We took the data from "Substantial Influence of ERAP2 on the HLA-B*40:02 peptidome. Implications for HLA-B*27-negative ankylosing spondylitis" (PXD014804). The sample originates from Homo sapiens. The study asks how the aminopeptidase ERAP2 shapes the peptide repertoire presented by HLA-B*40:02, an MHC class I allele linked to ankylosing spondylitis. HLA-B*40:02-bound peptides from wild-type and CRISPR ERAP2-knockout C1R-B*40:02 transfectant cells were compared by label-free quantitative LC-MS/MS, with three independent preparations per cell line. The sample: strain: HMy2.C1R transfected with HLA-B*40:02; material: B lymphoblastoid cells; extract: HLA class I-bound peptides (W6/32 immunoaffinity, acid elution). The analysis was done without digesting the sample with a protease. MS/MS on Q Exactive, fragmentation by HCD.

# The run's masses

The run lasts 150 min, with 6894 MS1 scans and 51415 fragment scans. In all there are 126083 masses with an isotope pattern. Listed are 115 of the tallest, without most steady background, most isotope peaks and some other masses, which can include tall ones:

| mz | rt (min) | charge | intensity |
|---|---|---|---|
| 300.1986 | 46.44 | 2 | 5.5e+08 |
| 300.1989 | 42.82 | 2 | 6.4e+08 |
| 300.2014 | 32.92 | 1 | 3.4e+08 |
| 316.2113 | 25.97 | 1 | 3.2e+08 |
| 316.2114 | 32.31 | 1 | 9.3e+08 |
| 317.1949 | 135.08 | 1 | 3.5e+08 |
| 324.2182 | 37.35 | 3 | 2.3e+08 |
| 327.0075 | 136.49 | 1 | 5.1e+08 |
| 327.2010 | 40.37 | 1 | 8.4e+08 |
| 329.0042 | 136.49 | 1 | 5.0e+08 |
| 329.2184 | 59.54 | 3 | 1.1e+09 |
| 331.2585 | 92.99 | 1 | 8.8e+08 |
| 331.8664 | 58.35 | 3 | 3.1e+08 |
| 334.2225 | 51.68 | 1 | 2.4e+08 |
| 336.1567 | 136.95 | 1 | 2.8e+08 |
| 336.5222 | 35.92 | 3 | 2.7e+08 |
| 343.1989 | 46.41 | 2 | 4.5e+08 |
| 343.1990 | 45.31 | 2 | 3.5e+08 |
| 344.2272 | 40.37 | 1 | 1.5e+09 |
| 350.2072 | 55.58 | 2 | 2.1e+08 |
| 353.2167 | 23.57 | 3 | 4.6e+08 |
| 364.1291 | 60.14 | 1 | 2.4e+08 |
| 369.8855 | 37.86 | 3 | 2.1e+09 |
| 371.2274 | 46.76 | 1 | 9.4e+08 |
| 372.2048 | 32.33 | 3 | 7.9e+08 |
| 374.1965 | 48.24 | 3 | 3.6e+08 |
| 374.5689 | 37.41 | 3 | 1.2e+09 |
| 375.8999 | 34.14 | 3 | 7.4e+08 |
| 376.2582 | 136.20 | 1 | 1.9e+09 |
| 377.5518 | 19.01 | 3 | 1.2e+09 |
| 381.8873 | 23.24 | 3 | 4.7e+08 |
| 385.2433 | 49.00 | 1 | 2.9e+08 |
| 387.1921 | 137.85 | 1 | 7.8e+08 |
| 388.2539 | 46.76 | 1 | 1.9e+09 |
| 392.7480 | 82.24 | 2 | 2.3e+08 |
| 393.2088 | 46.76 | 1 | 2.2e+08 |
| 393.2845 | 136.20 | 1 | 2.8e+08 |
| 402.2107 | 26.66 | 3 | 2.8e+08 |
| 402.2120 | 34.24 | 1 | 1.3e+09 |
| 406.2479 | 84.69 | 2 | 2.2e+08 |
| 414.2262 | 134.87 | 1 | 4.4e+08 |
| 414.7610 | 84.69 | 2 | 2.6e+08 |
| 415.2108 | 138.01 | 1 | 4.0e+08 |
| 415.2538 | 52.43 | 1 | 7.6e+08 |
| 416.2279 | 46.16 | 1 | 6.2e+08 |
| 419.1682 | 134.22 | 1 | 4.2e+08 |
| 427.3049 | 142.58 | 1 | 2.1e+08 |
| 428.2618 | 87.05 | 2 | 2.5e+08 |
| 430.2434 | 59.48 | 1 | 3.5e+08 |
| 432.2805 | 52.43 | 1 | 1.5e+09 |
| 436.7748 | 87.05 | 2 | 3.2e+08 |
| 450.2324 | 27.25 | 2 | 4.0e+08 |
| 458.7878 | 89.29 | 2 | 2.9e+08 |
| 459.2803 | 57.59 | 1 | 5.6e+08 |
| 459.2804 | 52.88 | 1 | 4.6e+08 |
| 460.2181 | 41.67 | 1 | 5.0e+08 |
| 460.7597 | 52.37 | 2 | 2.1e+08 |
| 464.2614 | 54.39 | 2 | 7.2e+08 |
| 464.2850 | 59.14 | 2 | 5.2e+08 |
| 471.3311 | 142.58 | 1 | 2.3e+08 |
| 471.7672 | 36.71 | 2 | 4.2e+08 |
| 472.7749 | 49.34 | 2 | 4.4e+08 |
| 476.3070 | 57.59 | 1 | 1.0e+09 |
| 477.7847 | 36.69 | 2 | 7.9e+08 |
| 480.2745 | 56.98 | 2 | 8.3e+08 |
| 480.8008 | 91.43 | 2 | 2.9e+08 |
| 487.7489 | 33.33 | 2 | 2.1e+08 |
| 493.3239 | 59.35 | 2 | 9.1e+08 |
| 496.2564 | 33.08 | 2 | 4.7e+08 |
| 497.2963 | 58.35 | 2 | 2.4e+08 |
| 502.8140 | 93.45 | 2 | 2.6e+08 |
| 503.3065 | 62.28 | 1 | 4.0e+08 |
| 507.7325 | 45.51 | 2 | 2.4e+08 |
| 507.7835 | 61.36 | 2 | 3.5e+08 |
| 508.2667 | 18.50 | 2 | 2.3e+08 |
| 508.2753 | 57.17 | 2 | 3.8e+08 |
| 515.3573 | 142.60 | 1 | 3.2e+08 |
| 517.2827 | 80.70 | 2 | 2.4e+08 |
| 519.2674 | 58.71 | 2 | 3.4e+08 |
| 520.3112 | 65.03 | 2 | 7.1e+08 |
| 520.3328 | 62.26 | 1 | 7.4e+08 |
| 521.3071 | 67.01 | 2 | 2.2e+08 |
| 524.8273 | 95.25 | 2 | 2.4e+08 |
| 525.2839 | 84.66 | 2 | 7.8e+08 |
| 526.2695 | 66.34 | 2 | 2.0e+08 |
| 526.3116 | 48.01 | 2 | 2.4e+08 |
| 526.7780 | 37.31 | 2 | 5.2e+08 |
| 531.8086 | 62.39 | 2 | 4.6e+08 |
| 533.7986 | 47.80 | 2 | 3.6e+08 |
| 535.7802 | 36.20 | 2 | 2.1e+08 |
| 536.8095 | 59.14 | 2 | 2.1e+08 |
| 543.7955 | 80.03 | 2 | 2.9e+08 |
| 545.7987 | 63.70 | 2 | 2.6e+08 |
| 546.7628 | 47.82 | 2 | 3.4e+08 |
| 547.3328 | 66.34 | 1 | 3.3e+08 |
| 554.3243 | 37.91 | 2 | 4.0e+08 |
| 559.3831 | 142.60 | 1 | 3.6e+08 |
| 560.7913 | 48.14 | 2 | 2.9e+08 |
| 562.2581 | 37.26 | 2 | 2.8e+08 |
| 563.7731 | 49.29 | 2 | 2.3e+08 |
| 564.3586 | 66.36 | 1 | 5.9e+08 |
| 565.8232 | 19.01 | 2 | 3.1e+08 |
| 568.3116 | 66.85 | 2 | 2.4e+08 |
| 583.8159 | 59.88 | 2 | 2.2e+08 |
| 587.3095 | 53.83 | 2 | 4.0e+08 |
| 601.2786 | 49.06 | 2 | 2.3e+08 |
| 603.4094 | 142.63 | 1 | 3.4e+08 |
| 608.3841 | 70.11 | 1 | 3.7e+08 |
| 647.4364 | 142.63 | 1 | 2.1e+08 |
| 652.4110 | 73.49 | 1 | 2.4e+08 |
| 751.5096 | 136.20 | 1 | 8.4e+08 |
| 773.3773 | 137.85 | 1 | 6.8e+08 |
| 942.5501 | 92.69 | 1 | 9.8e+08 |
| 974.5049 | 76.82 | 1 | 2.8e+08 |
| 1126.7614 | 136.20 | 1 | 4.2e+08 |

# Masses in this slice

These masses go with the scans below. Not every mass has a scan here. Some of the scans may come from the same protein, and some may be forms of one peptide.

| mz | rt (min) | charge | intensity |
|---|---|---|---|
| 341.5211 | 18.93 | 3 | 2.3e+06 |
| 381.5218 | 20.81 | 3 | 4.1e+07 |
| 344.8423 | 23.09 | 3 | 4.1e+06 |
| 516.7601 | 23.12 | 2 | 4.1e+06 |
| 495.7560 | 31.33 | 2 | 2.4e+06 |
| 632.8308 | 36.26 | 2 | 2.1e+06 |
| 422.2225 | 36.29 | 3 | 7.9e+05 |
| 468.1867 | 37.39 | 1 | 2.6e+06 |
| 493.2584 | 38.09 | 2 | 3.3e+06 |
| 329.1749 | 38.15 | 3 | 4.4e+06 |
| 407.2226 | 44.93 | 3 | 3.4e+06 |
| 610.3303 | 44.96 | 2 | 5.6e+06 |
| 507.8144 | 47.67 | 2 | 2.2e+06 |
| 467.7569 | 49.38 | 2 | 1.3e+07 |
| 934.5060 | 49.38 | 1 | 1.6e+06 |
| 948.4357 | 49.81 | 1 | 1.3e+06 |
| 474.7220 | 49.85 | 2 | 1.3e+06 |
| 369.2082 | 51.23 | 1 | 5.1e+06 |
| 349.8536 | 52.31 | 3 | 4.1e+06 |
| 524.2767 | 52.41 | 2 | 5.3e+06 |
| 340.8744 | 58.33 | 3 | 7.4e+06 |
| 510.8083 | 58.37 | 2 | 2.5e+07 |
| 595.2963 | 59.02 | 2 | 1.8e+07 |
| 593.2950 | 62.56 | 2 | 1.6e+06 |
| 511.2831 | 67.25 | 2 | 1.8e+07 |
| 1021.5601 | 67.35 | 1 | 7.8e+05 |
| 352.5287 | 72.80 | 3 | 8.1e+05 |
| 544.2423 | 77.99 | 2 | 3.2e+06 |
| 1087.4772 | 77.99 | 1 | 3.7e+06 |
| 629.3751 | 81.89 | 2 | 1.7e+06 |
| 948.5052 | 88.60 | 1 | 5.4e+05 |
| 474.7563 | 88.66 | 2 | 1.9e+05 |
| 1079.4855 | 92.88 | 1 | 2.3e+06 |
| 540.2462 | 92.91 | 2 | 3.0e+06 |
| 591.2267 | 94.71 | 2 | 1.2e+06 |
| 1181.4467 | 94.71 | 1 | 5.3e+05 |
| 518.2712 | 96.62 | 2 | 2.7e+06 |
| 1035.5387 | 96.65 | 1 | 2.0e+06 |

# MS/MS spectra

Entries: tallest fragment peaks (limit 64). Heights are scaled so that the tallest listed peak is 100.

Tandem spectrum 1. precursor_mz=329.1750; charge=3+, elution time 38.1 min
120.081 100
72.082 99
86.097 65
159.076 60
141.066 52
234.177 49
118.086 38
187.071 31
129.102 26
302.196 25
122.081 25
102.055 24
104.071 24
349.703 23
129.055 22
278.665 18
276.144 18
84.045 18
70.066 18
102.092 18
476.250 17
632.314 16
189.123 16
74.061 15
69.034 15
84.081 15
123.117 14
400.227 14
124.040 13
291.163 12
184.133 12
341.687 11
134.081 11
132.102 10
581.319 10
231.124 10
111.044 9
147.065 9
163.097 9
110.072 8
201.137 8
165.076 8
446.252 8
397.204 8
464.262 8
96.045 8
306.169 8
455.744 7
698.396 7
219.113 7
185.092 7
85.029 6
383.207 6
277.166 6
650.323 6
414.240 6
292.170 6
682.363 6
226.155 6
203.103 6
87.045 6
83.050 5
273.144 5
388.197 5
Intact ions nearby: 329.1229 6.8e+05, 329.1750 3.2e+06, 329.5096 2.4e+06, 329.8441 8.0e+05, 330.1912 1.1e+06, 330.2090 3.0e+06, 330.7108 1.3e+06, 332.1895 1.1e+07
Peak assignments: 70.066 imm. P, 72.082 imm. V, 74.061 imm. T, 84.045 imm. E-H2O, 84.081 imm. K-NH3, 102.055 imm. E, 110.072 imm. H, 118.086 y1+, 120.081 imm. F, 159.076 a2+, 187.071 b2+, 189.123 y2+, 349.703 y6++, 400.227 y7++, 455.744 y8-H2O++, 464.262 internal TPKH, 581.319 internal PKHFA, 632.314 b6-H2O+, 650.323 b6+, 698.396 y6+
Possible identities:
1) GETPKHFAV 99%
From: Importin-4 (IPO4, Q8TEX9)

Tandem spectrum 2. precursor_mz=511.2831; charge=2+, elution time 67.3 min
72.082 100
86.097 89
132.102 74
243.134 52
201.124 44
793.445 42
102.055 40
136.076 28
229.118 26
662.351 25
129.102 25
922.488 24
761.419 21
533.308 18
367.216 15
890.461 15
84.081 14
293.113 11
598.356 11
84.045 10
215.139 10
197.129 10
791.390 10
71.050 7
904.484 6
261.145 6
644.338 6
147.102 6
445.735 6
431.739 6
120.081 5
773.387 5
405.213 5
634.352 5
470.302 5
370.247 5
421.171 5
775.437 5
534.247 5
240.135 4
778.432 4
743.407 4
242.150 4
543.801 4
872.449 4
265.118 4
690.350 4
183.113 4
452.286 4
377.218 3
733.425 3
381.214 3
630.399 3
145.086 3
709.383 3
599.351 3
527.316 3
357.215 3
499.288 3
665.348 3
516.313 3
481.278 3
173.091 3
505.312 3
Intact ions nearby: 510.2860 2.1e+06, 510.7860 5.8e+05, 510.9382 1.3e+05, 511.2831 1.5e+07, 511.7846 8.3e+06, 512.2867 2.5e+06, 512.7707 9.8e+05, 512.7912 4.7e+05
Peak assignments: 72.082 imm. V, 84.045 imm. E-H2O, 84.081 imm. K-NH3, 86.097 imm. L/I, 102.055 imm. E, 132.102 y1+, 136.076 imm. Y, 201.124 a2+, 229.118 b2+, 242.150 internal LGA, 243.134 y2-H2O+, 261.145 y2+, 265.118 internal YE-CO, 293.113 internal YE, 357.215 b3+, 370.247 internal KLGA, 381.214 b7++, 405.213 internal LGAY, 421.171 internal GAYE, 445.735 b8++, 452.286 b4-H2O+, 470.302 b4+, 527.316 b5+, 598.356 b6+, 665.348 y6+, 733.425 a7+, 743.407 b7-H2O+, 761.419 b7+, 775.437 y7-H2O+, 793.445 y7+, 872.449 b8-H2O+, 890.461 b8+, 904.484 y8-H2O+, 922.488 y8+
Possible identities:
1) VEKLGAYEL 99%
From: AT-rich interactive domain-containing protein 5A (ARID5A, Q03989)

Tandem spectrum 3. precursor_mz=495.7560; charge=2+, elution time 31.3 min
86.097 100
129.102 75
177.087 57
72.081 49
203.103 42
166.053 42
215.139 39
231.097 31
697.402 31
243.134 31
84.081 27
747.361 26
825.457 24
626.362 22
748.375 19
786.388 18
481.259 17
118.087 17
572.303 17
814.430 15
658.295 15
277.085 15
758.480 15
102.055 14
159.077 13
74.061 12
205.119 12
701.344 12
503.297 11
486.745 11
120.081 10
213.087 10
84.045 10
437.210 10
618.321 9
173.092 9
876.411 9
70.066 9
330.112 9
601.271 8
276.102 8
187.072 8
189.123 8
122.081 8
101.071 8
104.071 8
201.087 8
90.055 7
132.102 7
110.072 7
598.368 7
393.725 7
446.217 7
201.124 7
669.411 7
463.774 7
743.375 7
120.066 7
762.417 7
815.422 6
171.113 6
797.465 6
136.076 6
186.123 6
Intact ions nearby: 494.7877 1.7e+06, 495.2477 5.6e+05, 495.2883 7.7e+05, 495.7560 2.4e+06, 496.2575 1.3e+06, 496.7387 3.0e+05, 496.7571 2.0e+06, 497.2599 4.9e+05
Peak assignments: 72.081 imm. V, 84.045 imm. E-H2O, 86.097 imm. L/I, 101.071 imm. Q, 102.055 imm. E, 159.077 a2+, 166.053 y1+, 187.072 b2+, 276.102 y2-H2O+, 277.085 y2-NH3+, 486.745 precursor-H2O++, 598.368 a6+, 626.362 b6+, 697.402 b7+, 797.465 a8+, 825.457 b8+
Possible identities:
1) GEARVLAQM[+15.9949] 98%
From: Transmembrane protein 94 (TMEM94, Q12767)

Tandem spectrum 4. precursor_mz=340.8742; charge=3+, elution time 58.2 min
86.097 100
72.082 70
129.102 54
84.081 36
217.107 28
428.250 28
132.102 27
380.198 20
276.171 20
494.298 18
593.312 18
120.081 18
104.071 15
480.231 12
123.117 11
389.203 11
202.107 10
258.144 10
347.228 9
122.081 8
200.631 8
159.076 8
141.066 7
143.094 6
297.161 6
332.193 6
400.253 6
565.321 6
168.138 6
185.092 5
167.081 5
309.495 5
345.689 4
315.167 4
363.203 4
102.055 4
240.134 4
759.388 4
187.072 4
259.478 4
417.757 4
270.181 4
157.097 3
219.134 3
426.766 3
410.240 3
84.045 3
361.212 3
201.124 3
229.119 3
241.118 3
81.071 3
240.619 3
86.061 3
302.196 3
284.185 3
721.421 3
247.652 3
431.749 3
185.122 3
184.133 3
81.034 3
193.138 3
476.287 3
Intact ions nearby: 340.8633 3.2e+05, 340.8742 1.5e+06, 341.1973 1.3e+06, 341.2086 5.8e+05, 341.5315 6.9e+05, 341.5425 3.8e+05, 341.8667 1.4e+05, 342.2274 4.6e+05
Peak assignments: 72.082 imm. V, 84.045 imm. E-H2O, 84.081 imm. K-NH3, 86.097 imm. L/I, 102.055 imm. E, 120.081 imm. F, 132.102 y1+, 159.076 internal EG-CO, 187.072 internal EG, 201.124 y2-H2O+, 219.134 y2+, 240.134 b2-H2O+, 241.118 b2-NH3+, 247.652 y4++, 258.144 b2+, 270.181 internal GIV, 276.171 internal FK, 315.167 b3+, 347.228 y3+, 363.203 internal FKS, 400.253 a4+, 410.240 b4-H2O+, 428.250 b4+, 476.287 y4-H2O+, 494.298 y4+
Possible identities:
1) KEGIVFKSL 99%
From: Protein mono-ADP-ribosyltransferase PARP4 (PARP4, Q9UKK3)

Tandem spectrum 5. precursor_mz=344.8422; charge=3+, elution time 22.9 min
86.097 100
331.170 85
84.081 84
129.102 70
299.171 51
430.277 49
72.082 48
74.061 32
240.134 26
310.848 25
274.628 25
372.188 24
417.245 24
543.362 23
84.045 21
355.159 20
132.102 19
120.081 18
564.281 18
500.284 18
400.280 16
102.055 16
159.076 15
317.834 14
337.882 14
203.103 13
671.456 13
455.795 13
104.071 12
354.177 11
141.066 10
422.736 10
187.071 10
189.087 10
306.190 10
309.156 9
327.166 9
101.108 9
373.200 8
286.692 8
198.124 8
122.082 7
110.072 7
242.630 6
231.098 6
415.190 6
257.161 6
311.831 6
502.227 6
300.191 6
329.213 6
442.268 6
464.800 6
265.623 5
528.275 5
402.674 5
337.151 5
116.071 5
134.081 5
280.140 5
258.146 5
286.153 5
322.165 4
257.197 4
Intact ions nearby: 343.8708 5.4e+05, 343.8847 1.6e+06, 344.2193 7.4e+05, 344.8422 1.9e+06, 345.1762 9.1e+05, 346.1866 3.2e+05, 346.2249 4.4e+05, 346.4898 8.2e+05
Peak assignments: 84.045 imm. E-H2O, 84.081 imm. K-NH3, 86.097 imm. L/I, 101.108 a1+, 102.055 imm. E, 132.102 y1+, 240.134 b2-H2O+, 258.146 b2+, 299.171 y5-CH4SO++, 322.165 y5-H2O++, 331.170 y5++, 354.177 b3-H2O+, 355.159 b3-NH3+, 372.188 b3+, 417.245 y3+, 500.284 y4-CH4SO+, 564.281 y4+
Possible identities:
1) KENPM[+15.9949]REL 99%
From: Large ribosomal subunit protein uL5 (RPL11, P62913)

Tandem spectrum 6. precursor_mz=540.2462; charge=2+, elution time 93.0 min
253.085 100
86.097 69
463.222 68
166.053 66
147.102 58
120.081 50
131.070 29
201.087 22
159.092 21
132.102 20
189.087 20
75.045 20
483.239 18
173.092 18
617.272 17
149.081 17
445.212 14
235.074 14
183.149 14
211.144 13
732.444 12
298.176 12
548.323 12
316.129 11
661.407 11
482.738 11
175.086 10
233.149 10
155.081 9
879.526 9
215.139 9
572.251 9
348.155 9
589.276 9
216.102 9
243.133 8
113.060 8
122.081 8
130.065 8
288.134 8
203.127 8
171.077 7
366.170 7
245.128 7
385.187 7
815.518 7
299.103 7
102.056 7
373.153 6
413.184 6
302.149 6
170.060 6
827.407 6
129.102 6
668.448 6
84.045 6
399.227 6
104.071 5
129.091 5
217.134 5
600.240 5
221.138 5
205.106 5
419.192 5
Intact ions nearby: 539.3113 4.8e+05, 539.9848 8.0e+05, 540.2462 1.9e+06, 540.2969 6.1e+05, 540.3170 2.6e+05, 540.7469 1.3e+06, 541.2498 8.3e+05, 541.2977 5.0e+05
Peak assignments: 84.045 imm. E-H2O, 86.097 imm. L/I, 102.056 imm. E, 120.081 imm. F, 155.081 internal GP, 159.092 imm. W, 166.053 y1+, 183.149 internal PL-CO, 189.087 y2-CH4SO+, 211.144 internal PL, 217.134 internal PF-CO, 235.074 y2-H2O+, 245.128 internal PF, 253.085 y2+, 288.134 a2+, 298.176 internal PLS, 302.149 internal GPF, 316.129 b2+, 348.155 y3-H2O+, 366.170 y3+, 373.153 b3+, 399.227 y4-CH4SO+, 445.212 y4-H2O+, 463.222 y4+, 589.276 a5+, 617.272 b5+, 827.407 b7+
Possible identities:
1) WEGPFPLSM[+15.9949] 99%
From: Protein THEMIS2 (THEMIS2, Q5TEJ8)

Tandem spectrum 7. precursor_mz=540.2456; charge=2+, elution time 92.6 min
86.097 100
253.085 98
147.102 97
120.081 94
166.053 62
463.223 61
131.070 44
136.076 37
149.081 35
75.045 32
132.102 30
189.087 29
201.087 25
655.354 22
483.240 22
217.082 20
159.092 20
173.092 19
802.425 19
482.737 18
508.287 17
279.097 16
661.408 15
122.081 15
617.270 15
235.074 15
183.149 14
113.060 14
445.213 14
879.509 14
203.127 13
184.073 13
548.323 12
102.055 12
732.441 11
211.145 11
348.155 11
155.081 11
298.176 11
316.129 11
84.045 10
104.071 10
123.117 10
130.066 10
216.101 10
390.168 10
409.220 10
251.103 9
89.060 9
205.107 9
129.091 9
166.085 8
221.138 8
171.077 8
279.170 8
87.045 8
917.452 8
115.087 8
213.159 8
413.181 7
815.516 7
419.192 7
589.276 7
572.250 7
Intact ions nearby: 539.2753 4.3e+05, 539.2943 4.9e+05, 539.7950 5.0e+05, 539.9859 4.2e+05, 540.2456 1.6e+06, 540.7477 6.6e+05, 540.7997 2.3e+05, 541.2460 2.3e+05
Same precursor as scan 6 and at about the same time. Recurring here: scan 6's b2+, b5+, y1+, y2+ and y4+.
Peak assignments: 84.045 imm. E-H2O, 86.097 imm. L/I, 102.055 imm. E, 120.081 imm. F, 159.092 imm. W, 166.053 y1+, 189.087 y2-CH4SO+, 235.074 y2-H2O+, 253.085 y2+, 298.176 internal PLS, 316.129 b2+, 348.155 y3-H2O+, 445.213 y4-H2O+, 463.223 y4+, 589.276 a5+, 617.270 b5+
Possible identities:
1) WEGPFPLSM[+15.9949] 99%
From: Protein THEMIS2 (THEMIS2, Q5TEJ8)

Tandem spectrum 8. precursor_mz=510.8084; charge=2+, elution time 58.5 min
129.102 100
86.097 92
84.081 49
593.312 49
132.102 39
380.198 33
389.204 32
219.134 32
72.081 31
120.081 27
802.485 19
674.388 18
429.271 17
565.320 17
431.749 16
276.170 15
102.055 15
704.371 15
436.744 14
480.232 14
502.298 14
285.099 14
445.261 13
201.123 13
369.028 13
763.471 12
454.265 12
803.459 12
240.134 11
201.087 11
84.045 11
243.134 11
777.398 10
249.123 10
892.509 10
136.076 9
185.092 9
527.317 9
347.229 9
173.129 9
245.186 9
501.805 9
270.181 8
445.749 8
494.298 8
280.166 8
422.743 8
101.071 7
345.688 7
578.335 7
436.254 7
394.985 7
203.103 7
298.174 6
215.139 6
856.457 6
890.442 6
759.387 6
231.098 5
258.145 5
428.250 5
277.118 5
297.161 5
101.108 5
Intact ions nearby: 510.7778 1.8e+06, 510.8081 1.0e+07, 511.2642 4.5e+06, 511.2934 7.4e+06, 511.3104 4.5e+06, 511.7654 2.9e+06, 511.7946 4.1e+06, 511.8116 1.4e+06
The same neutral mass as scan 4, at another charge and at about the same time. Shared peaks include that scan's b2+, b4+, y1+, y2+, y3+ and y4+.
Peak assignments: 72.081 imm. V, 84.045 imm. E-H2O, 84.081 imm. K-NH3, 86.097 imm. L/I, 101.108 a1+, 102.055 imm. E, 120.081 imm. F, 132.102 y1+, 201.123 y2-H2O+, 219.134 y2+, 240.134 b2-H2O+, 258.145 b2+, 270.181 internal GIV, 347.229 y3+, 428.250 b4+, 436.254 b8-H2O++, 436.744 b8-NH3++, 445.261 b8++, 494.298 y4+, 501.805 precursor-H2O++, 502.298 precursor-NH3++, 527.317 b5+, 674.388 b6+, 763.471 y7+, 802.485 b7+, 892.509 y8+
Possible identities:
1) KEGIVFKSL 99%
From: Protein mono-ADP-ribosyltransferase PARP4 (PARP4, Q9UKK3)

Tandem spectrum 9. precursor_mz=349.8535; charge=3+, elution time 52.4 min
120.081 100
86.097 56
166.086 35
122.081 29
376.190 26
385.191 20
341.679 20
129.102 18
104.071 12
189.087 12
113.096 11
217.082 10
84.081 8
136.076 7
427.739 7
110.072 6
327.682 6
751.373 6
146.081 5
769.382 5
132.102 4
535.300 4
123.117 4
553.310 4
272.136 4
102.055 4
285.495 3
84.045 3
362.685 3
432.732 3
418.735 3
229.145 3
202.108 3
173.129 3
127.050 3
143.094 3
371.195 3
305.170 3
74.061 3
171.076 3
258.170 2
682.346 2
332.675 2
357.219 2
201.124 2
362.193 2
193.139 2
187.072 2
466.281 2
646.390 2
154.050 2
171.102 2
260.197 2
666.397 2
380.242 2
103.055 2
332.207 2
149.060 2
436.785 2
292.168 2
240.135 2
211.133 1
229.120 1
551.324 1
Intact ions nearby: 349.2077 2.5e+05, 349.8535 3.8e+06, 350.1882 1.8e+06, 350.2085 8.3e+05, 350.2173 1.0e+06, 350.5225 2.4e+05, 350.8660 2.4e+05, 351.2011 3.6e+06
Peak assignments: 84.045 imm. E-H2O, 84.081 imm. K-NH3, 86.097 imm. L/I, 102.055 imm. E, 110.072 imm. H, 120.081 imm. F, 166.086 y1+, 173.129 internal SI-CO, 189.087 a2+, 201.124 internal SI, 217.082 b2+, 332.675 b6-H2O++, 341.679 b6++, 376.190 b7-H2O++, 385.191 b7++, 432.732 b8-H2O++, 682.346 b6+, 751.373 b7-H2O+, 769.382 b7+
Possible identities:
1) SEKSIHSIF 98%
From: Rho-related GTP-binding protein Rho6 (RND1, Q92730)

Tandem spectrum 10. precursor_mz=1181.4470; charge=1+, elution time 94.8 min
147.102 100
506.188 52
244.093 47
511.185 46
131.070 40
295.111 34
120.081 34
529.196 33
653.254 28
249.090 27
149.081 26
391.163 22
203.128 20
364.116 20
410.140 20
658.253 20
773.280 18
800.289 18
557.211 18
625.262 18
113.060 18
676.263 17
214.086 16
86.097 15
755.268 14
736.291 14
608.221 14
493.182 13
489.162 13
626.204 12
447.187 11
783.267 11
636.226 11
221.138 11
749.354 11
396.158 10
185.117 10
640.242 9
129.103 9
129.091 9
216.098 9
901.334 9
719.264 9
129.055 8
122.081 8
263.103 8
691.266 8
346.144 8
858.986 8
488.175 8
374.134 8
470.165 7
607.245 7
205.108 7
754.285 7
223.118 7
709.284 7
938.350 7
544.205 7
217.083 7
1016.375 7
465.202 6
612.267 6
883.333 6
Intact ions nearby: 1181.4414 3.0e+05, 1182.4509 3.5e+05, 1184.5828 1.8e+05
Peak assignments: 120.081 imm. F, 216.098 a2+, 244.093 b2+, 263.103 y2-H2O+, 364.116 internal M[+15.9949]TD, 391.163 b3+, 396.158 internal FM[+15.9949]T, 410.140 internal DFM[+15.9949], 488.175 b4-H2O+, 489.162 b4-NH3+, 506.188 b4+, 511.185 y4-H2O+, 529.196 y4+, 612.267 y5-CH4SO+, 625.262 a5+, 636.226 b5-NH3+, 653.254 b5+, 658.253 y5-H2O+, 676.263 y5+, 736.291 b6-CH4SO+, 773.280 y6-H2O+, 783.267 b6-NH3+, 800.289 b6+, 883.333 b7-H2O+, 901.334 b7+, 938.350 y7+, 1016.375 b8+
Possible identities:
1) NEFDFM[+15.9949]TDF 99%
From: Cbp/p300-interacting transactivator 2 (CITED2, Q99967)

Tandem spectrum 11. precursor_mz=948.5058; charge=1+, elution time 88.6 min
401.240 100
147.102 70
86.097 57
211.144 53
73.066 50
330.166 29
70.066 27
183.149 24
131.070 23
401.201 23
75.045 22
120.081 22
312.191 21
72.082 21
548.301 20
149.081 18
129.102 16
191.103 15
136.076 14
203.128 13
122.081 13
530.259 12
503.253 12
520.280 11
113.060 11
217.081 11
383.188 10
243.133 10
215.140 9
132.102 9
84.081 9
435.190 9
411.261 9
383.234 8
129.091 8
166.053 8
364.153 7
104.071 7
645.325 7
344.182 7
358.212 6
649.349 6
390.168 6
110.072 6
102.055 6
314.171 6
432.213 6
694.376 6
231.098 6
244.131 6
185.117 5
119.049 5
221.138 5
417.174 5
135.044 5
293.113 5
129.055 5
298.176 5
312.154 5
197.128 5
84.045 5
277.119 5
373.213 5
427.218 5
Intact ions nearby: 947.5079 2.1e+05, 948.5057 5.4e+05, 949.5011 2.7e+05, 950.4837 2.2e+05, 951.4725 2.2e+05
Peak assignments: 70.066 imm. P, 84.045 imm. E-H2O, 86.097 imm. L/I, 102.055 imm. E, 120.081 imm. F, 191.103 y2+, 217.081 b2+, 312.191 internal PIT, 314.171 internal ELA, 330.166 b3+, 358.212 internal FPI, 401.201 b4+, 401.240 y4+, 530.259 b5-H2O+, 645.325 b6+
Possible identities:
1) SELAFPITA 99%
From: Shieldin complex subunit 2 (SHLD2, Q86V20)

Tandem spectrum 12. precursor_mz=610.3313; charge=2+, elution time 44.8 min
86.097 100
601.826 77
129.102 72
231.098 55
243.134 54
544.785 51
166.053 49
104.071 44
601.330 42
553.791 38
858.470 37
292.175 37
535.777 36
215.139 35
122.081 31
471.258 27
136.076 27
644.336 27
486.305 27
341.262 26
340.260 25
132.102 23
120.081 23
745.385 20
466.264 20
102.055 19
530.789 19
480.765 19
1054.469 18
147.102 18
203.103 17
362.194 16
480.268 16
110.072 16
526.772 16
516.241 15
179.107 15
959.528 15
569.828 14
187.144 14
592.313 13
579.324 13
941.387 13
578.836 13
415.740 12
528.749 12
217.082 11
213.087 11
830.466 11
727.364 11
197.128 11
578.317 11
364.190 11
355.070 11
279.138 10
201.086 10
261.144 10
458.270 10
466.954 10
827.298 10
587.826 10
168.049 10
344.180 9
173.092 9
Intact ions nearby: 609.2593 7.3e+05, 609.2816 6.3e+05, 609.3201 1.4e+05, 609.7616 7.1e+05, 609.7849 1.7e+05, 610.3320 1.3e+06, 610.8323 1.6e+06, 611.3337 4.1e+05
Peak assignments: 86.097 imm. L/I, 102.055 imm. E, 132.102 y1+, 243.134 y2-H2O+, 261.144 y2+, 344.180 y3-H2O+, 362.194 y3+, 364.190 b6-H2O++, 471.258 b8-H2O++, 480.268 b8++, 480.765 b8++ isotope, 516.241 b4+, 535.777 b9-H2O++, 544.785 b9++, 601.330 precursor-H2O++, 601.826 precursor-NH3++, 644.336 b5+, 745.385 b6+, 858.470 b7+, 959.528 b8+
Possible identities:
1) RETEKTLTEL 99%
From: Synaptosomal-associated protein 23 (SNAP23, O00161)

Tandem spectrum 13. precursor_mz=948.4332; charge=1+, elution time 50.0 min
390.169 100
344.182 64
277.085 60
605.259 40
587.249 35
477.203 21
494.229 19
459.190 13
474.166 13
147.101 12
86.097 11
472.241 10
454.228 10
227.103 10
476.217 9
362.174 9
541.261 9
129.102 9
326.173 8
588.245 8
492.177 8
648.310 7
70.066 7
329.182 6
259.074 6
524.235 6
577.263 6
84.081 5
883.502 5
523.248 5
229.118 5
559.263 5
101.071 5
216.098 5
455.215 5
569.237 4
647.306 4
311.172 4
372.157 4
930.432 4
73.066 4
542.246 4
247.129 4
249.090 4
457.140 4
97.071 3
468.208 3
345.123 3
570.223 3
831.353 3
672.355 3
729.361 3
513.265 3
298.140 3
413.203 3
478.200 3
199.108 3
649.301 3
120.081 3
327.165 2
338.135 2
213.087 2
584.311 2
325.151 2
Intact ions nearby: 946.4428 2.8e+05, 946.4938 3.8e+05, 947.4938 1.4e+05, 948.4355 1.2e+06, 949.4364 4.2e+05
Peak assignments: 70.066 imm. P, 86.097 imm. L/I, 101.071 imm. Q, 199.108 internal PE-CO, 213.087 b2-CH4SO+, 216.098 internal SQ, 227.103 internal PE, 229.118 y2-H2O+, 247.129 y2+, 249.090 a2+, 277.085 b2+, 311.172 internal LSQ-H2O, 326.173 y3-H2O+, 329.182 internal LSQ, 344.182 y3+, 362.174 a3+, 390.169 b3+, 413.203 b4-CH4SO+, 454.228 y4-H2O+, 455.215 y4-NH3+, 459.190 b4-H2O+, 472.241 y4+, 477.203 b4+, 541.261 y5-H2O+, 542.246 y5-NH3+, 577.263 a5+, 587.249 b5-H2O+, 605.259 b5+, 672.355 y6+, 831.353 b7+, 930.432 precursor-H2O+
Possible identities:
1) M[+15.9949]ELSQPEV 99%
From: Protein mono-ADP-ribosyltransferase PARP4 (PARP4, Q9UKK3)

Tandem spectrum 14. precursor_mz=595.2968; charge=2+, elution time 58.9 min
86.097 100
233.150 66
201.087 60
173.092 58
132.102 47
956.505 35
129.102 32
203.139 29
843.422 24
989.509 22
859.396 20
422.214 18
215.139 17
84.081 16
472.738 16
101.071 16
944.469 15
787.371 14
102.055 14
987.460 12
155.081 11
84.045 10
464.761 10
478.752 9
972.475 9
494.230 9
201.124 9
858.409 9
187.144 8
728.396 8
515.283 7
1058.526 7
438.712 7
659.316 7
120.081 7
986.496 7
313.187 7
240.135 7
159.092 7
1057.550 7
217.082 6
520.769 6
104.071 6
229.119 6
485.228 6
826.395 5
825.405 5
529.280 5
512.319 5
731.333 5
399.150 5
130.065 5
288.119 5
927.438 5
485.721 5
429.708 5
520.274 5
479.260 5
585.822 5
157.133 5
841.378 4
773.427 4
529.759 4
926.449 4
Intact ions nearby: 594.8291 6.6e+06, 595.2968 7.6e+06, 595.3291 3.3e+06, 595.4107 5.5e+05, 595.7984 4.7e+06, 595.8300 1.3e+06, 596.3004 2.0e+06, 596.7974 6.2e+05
Peak assignments: 84.045 imm. E-H2O, 84.081 imm. K-NH3, 86.097 imm. L/I, 101.071 imm. Q, 102.055 imm. E, 132.102 y1+, 159.092 imm. W, 173.092 a2+, 201.087 b2+, 203.139 y2+, 217.082 internal ES, 288.119 b3+, 313.187 y3-H2O+, 399.150 b4-H2O+, 485.228 b8-H2O++, 485.721 b8-NH3++, 494.230 b8++, 731.333 b6+, 773.427 y6+, 841.378 b7-H2O+, 859.396 b7+, 972.475 y8-NH3+, 987.460 b8+, 989.509 y8+
Possible identities:
1) AESEKWQQAL 99%
From: 26S proteasome non-ATPase regulatory subunit 12 (PSMD12, O00232)
Likely also present: KEKDNIDITL (2+, m/z 594.83): 233.150 y2+, 728.396 b6+, 843.422 b7+, 956.505 b8+, 1057.550 b9+

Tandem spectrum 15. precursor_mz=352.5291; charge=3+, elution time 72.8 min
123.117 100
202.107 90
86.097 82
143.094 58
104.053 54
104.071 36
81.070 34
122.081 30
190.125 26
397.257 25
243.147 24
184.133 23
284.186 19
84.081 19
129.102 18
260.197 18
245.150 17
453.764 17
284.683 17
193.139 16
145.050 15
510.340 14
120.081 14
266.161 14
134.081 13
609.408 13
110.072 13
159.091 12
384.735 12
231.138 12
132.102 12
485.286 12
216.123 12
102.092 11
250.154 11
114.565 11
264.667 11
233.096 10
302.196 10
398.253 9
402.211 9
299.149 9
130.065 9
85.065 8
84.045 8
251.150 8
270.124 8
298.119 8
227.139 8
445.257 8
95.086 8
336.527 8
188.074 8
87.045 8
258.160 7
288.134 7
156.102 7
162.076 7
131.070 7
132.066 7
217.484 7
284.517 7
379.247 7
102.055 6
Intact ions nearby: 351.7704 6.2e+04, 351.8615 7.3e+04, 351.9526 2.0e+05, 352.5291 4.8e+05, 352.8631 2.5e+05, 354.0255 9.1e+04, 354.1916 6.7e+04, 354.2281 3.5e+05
Peak assignments: 84.045 imm. E-H2O, 84.081 imm. K-NH3, 86.097 imm. L/I, 102.055 imm. E, 104.053 imm. M, 110.072 imm. H, 132.102 y1+, 159.091 imm. W, 233.096 a2+, 260.197 y2+, 379.247 y3-H2O+, 397.257 y3+, 453.764 y7-H2O++, 510.340 y4+, 609.408 y5+
Possible identities:
1) MEWVIHKL 99%
From: PRELI domain containing protein 3B (PRELID3B, Q9Y3B1)

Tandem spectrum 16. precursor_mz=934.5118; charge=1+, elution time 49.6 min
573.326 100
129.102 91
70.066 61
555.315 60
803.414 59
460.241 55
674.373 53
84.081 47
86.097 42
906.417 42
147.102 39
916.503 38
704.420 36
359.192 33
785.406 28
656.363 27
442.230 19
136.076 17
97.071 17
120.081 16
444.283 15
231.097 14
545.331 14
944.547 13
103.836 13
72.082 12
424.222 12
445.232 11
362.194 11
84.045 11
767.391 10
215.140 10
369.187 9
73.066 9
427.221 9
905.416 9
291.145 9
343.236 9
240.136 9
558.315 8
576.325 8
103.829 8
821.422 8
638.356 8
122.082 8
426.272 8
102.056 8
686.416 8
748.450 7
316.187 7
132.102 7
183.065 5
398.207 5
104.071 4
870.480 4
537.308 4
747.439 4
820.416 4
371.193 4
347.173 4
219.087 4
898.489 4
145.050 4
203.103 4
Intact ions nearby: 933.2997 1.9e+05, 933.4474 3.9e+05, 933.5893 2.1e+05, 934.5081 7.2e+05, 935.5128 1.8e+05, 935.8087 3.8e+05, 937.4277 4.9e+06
Relative to scan 12, the neutral mass is about 285.14 Da lighter. The peaks in common include scan 12's y1+ and y3+. Shifted by that mass: scan 12's b4+ to 231.097 (b2+ here), b5+ to 359.192 (b3+ here), b6+ to 460.241 (b4+ here), b7+ to 573.326 (b5+ here), b8+ to 674.373 (b6+ here).
Peak assignments: 84.045 imm. E-H2O, 84.081 imm. K-NH3, 86.097 imm. L/I, 102.056 imm. E, 132.102 y1+, 203.103 a2+, 215.140 internal TL, 231.097 b2+, 316.187 internal TLT, 343.236 internal KTL, 359.192 b3+, 362.194 y3+, 442.230 b4-H2O+, 444.283 internal KTLT, 445.232 internal TLTE, 460.241 b4+, 545.331 a5+, 555.315 b5-H2O+, 558.315 y5-H2O+, 573.326 b5+, 576.325 y5+, 656.363 b6-H2O+, 674.373 b6+, 686.416 y6-H2O+, 704.420 y6+, 785.406 b7-H2O+, 803.414 b7+, 916.503 precursor-H2O+
Possible identities:
1) TEKTLTEL 99%
From: Synaptosomal-associated protein 23 (SNAP23, O00161)

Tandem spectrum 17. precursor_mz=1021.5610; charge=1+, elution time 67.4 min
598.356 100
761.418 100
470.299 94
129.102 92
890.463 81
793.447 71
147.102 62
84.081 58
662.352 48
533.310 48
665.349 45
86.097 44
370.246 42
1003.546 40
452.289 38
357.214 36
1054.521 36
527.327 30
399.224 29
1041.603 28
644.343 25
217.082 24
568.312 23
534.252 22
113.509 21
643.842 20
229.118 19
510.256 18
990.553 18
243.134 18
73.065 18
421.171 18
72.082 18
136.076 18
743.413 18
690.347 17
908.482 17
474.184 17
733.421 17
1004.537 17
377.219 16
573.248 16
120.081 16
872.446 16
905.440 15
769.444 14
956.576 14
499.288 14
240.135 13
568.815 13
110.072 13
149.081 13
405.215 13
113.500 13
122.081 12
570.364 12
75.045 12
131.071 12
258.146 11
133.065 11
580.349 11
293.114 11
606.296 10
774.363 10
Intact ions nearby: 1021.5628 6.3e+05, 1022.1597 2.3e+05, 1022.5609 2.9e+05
Same neutral mass as scan 2, at another charge and at about the same time. Recurring here: scan 2's b2+, b3+, b4+, b6+, b7+, b8+, y6+ and y7+.
Peak assignments: 72.082 imm. V, 84.081 imm. K-NH3, 86.097 imm. L/I, 136.076 imm. Y, 229.118 b2+, 240.135 internal EK-H2O, 243.134 y2-H2O+, 258.146 internal EK, 293.114 internal YE, 357.214 b3+, 370.246 internal KLGA, 405.215 internal LGAY, 421.171 internal GAYE, 452.289 b4-H2O+, 470.299 b4+, 534.252 y5-H2O+, 570.364 a6+, 580.349 b6-H2O+, 598.356 b6+, 665.349 y6+, 733.421 a7+, 743.413 b7-H2O+, 761.418 b7+, 793.447 y7+, 872.446 b8-H2O+, 890.463 b8+, 1003.546 precursor-H2O+, 1004.537 precursor-NH3+
Possible identities:
1) VEKLGAYEL 99%
From: AT-rich interactive domain-containing protein 5A (ARID5A, Q03989)

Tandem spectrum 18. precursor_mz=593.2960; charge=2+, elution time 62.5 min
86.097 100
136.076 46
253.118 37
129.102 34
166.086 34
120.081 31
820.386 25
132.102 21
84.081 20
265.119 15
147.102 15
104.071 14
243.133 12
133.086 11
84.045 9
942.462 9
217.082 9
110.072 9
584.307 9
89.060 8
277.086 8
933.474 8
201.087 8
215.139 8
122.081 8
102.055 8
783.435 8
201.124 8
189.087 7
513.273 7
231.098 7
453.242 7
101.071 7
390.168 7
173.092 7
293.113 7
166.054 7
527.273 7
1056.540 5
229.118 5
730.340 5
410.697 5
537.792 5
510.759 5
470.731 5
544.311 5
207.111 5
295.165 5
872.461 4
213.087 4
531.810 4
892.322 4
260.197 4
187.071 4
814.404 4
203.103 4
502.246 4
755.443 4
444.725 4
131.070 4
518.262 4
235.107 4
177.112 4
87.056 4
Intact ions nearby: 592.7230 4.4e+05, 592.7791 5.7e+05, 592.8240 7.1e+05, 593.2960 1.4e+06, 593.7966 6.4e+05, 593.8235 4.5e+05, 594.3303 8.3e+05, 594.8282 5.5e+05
Peak assignments: 84.045 imm. E-H2O, 84.081 imm. K-NH3, 86.097 imm. L/I, 87.056 imm. N, 102.055 imm. E, 120.081 imm. F, 166.086 y1+, 213.087 b2-CH4SO+, 235.107 y2-H2O+, 253.118 y2+, 277.086 b2+, 390.168 b3+, 410.697 b7++, 502.246 b9-NH3++, 510.759 b9++, 518.262 b4+, 820.386 b7+, 933.474 b8+
Possible identities:
1) M[+15.9949]ELKSTNISF 99%
From: PRELI domain containing protein 3B (PRELID3B, Q9Y3B1)

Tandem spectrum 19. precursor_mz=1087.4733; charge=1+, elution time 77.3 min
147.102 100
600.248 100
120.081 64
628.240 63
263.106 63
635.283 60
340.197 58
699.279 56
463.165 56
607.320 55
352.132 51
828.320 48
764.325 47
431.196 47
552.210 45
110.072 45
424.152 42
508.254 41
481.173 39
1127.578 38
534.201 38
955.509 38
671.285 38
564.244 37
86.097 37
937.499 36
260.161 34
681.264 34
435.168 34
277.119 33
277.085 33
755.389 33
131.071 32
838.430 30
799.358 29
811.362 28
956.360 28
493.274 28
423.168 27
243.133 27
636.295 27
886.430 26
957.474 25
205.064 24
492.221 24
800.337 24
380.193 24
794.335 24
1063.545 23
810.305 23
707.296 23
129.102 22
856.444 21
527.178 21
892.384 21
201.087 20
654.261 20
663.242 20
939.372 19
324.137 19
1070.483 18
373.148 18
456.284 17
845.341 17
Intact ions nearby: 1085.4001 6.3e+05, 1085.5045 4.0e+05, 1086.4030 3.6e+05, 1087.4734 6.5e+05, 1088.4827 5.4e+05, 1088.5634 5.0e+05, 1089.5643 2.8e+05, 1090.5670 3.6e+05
Peak assignments: 86.097 imm. L/I, 120.081 imm. F, 260.161 y2+, 277.119 b2+, 352.132 internal M[+15.9949]GF, 423.168 internal M[+15.9949]GFA, 424.152 b3+, 463.165 b4-H2O+, 481.173 b4+, 564.244 b5-CH4SO+, 600.248 a5+, 628.240 b5+, 635.283 b6-CH4SO+, 671.285 a6+, 681.264 b6-H2O+, 699.279 b6+, 764.325 b7-CH4SO+, 794.335 y7-NH3+, 810.305 b7-H2O+, 811.362 y7+, 828.320 b7+, 892.384 b8-CH4SO+
Possible identities:
1) FEM[+15.9949]GFAEQL 99%
From: ATP-dependent RNA helicase DDX54 (DDX54, Q8TDD1)

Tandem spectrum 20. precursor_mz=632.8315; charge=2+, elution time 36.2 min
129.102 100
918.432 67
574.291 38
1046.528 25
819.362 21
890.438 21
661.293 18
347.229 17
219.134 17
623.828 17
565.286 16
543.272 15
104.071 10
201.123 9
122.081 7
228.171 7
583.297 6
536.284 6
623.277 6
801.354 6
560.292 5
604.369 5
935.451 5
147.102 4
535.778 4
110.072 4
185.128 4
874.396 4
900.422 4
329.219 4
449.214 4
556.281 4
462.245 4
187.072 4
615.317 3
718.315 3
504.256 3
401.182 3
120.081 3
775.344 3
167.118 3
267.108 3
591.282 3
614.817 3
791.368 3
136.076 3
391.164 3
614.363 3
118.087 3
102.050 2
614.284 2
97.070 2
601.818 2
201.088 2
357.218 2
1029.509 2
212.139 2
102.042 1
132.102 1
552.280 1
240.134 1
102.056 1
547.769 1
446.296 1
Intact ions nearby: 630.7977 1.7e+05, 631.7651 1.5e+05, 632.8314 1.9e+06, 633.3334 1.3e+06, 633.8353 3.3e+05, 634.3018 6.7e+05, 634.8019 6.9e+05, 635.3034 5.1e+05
Peak assignments: 102.056 imm. E, 118.087 y1+, 136.076 imm. Y, 201.123 y2-H2O+, 219.134 y2+, 228.171 internal VK, 329.219 y3-H2O+, 347.229 y3+, 401.182 b7-H2O++, 446.296 y4+, 449.214 b3+, 565.286 b10-H2O++, 574.291 b10++, 604.369 y6+, 623.828 precursor-H2O++, 661.293 b5+, 718.315 b6+, 791.368 a7+, 801.354 b7-H2O+, 819.362 b7+, 890.438 a8+, 900.422 b8-H2O+, 918.432 b8+, 1029.509 b9-NH3+, 1046.528 b9+
Possible identities:
1) REYPDGTVKTV 99%
From: Centrosomal P4.1-associated protein (CPAP, Q9HC77)

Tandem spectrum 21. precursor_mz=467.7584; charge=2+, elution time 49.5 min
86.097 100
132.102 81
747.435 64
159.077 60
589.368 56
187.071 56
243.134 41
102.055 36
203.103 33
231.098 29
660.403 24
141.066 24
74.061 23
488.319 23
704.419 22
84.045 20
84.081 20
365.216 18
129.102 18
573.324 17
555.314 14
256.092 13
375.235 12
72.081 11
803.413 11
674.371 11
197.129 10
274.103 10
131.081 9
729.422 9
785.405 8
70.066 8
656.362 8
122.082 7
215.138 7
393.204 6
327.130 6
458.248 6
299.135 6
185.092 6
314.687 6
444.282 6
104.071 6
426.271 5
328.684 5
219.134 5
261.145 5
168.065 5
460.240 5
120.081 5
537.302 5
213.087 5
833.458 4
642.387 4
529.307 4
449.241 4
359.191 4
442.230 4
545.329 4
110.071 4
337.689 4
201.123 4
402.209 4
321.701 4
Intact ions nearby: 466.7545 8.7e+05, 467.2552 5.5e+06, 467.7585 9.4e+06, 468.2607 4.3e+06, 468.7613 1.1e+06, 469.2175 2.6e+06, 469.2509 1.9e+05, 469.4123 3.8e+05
The same neutral mass as scan 16, in a different charge state and at about the same time. Shared peaks include scan 16's b2+, b3+, b4+, b5+, b6+, b7+, y1+ and y6+.
Peak assignments: 74.061 a1+, 84.045 imm. E-H2O, 84.081 imm. K-NH3, 86.097 imm. L/I, 102.055 imm. E, 132.102 y1+, 197.129 internal TL-H2O, 203.103 a2+, 213.087 b2-H2O+, 215.138 internal TL, 231.098 b2+, 243.134 y2-H2O+, 261.145 y2+, 328.684 b6-H2O++, 337.689 b6++, 359.191 b3+, 393.204 b7-H2O++, 402.209 b7++, 442.230 b4-H2O+, 444.282 internal KTLT, 460.240 b4+, 545.329 a5+, 555.314 b5-H2O+, 573.324 b5+, 656.362 b6-H2O+, 674.371 b6+, 704.419 y6+, 785.405 b7-H2O+, 803.413 b7+, 833.458 y7+
Possible identities:
1) TEKTLTEL 99%
From: Synaptosomal-associated protein 23 (SNAP23, O00161)
Likely also present: GESATLRSL (2+, m/z 467.25): 187.071 b2+, 219.134 y2+, 274.103 b3+, 375.235 y3+, 488.319 y4+, 589.368 y5+, 660.403 y6+, 747.435 y7+

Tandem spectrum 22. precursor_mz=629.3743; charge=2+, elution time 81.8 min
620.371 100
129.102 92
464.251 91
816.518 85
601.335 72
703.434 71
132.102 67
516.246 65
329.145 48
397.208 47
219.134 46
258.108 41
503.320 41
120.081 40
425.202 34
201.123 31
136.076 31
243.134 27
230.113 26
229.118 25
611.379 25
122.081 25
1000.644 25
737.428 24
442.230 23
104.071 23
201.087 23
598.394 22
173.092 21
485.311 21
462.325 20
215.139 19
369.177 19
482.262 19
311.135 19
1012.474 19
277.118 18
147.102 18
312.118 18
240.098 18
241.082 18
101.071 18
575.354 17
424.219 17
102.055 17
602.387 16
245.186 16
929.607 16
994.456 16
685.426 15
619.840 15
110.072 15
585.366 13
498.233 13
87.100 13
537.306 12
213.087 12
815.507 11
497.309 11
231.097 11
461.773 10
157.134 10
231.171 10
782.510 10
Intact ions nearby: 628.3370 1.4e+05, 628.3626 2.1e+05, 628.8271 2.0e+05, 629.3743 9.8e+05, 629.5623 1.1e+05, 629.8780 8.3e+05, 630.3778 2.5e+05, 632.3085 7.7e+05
Peak assignments: 101.071 a1+, 102.055 imm. E, 132.102 y1+, 173.092 internal EA-CO, 201.087 internal EA, 201.123 y2-H2O+, 215.139 internal IT, 219.134 y2+, 230.113 a2+, 240.098 b2-H2O+, 241.082 b2-NH3+, 258.108 b2+, 311.135 b3-H2O+, 312.118 b3-NH3+, 329.145 b3+, 424.219 b4-H2O+, 425.202 b4-NH3+, 442.230 b4+, 461.773 b9-H2O++, 485.311 y5-H2O+, 503.320 y5+, 537.306 b5-H2O+, 585.366 y6-NH3+, 602.387 y6+, 620.371 precursor-H2O++, 685.426 y7-H2O+, 703.434 y7+, 816.518 y8+, 929.607 y9+, 1000.644 y10+
Possible identities:
1) QEAIITVKGVSL 99%
From: PRELI domain containing protein 3B (PRELID3B, Q9Y3B1)

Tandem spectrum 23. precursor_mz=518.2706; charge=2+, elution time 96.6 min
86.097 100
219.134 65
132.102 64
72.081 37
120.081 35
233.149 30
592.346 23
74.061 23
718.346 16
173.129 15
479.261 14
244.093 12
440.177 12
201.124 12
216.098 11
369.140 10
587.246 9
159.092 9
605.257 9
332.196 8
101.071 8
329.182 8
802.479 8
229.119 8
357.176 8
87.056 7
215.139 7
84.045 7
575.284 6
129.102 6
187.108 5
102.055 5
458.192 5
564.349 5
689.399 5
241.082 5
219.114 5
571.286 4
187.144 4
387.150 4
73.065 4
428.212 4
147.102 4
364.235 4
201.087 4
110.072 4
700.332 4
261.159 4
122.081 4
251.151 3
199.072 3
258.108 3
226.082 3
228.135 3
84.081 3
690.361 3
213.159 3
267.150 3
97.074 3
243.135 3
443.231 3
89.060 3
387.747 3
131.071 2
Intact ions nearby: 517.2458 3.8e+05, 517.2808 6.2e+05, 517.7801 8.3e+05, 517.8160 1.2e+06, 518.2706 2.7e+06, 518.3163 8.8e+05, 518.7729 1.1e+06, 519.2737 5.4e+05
Peak assignments: 72.081 imm. V, 84.045 imm. E-H2O, 86.097 imm. L/I, 101.071 imm. Q, 102.055 a1+, 120.081 imm. F, 132.102 y1+, 187.108 internal VS, 201.124 y2-H2O+, 213.159 internal LV, 219.114 internal AF, 219.134 y2+, 241.082 b2-H2O+, 258.108 internal EQ, 261.159 internal FL, 332.196 internal AFL, 369.140 b3-H2O+, 387.150 b3+, 440.177 b4-H2O+, 458.192 b4+, 587.246 b5-H2O+, 605.257 b5+, 700.332 b6-H2O+, 718.346 b6+
Possible identities:
1) EEQAFLVSL 99%
From: AT-rich interactive domain-containing protein 5A (ARID5A, Q03989)

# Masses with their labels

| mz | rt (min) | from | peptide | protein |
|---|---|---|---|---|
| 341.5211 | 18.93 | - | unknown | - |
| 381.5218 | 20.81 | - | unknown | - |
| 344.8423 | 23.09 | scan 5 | KENPM[+15.9949]REL | RPL11 |
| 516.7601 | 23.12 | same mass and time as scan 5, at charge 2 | KENPM[+15.9949]REL | RPL11 |
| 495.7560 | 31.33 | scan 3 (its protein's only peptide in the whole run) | GEARVLAQM[+15.9949] | TMEM94 (rests on one peptide) |
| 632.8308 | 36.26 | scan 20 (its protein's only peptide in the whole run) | REYPDGTVKTV | CPAP (rests on one peptide) |
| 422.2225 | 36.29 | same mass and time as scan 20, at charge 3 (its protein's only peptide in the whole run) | REYPDGTVKTV | CPAP (rests on one peptide) |
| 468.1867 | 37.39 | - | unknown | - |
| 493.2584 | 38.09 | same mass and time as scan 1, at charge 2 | GETPKHFAV | IPO4 |
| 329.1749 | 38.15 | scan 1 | GETPKHFAV | IPO4 |
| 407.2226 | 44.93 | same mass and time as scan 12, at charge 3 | RETEKTLTEL | SNAP23 |
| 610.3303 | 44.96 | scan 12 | RETEKTLTEL | SNAP23 |
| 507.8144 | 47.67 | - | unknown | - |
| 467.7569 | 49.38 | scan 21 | TEKTLTEL | SNAP23 |
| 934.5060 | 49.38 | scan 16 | TEKTLTEL | SNAP23 |
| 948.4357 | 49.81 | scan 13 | M[+15.9949]ELSQPEV | PARP4 |
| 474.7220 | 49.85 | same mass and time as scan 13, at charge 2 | M[+15.9949]ELSQPEV | PARP4 |
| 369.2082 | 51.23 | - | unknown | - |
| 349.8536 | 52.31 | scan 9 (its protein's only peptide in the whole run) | SEKSIHSIF | RND1 (rests on one peptide) |
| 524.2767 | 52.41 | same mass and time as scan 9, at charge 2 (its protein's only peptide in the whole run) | SEKSIHSIF | RND1 (rests on one peptide) |
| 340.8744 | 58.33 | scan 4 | KEGIVFKSL | PARP4 |
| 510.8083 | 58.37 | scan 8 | KEGIVFKSL | PARP4 |
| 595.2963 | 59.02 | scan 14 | AESEKWQQAL | PSMD12 |
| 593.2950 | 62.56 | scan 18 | M[+15.9949]ELKSTNISF | PRELID3B |
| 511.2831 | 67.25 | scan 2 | VEKLGAYEL | ARID5A |
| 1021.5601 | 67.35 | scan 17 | VEKLGAYEL | ARID5A |
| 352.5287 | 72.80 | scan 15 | MEWVIHKL | PRELID3B |
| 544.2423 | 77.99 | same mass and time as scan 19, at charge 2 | FEM[+15.9949]GFAEQL | DDX54 |
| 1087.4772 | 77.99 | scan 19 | FEM[+15.9949]GFAEQL | DDX54 |
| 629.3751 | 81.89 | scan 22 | QEAIITVKGVSL | PRELID3B |
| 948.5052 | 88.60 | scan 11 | SELAFPITA | SHLD2 |
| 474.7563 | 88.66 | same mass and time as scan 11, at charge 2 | SELAFPITA | SHLD2 |
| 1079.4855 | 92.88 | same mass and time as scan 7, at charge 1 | WEGPFPLSM[+15.9949] | THEMIS2 |
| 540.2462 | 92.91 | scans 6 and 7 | WEGPFPLSM[+15.9949] | THEMIS2 |
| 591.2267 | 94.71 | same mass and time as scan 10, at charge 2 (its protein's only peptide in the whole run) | NEFDFM[+15.9949]TDF | CITED2 (rests on one peptide) |
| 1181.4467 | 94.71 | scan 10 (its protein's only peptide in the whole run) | NEFDFM[+15.9949]TDF | CITED2 (rests on one peptide) |
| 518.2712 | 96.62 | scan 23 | EEQAFLVSL | ARID5A |
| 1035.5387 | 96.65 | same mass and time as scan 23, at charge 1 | EEQAFLVSL | ARID5A |

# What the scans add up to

- Scans 2, 17 and 23: 2 peptides of AT-rich interactive domain-containing protein 5A (ARID5A, Q03989). These scans cover residues 57-65 and 96-104 of its 594 residues.
- Scans 4, 8 and 13: 2 peptides of Protein mono-ADP-ribosyltransferase PARP4 (PARP4, Q9UKK3). These scans cover residues 1250-1257 and 1642-1650 of its 1724 residues.
- Scans 12, 16 and 21: 2 peptides of Synaptosomal-associated protein 23 (SNAP23, O00161). These scans cover residues 67-76 of its 211 residues.
- Scans 15, 18 and 22: 3 peptides of PRELI domain containing protein 3B (PRELID3B, Q9Y3B1). These scans cover residues 91-100, 126-137 and 160-167 of its 194 residues.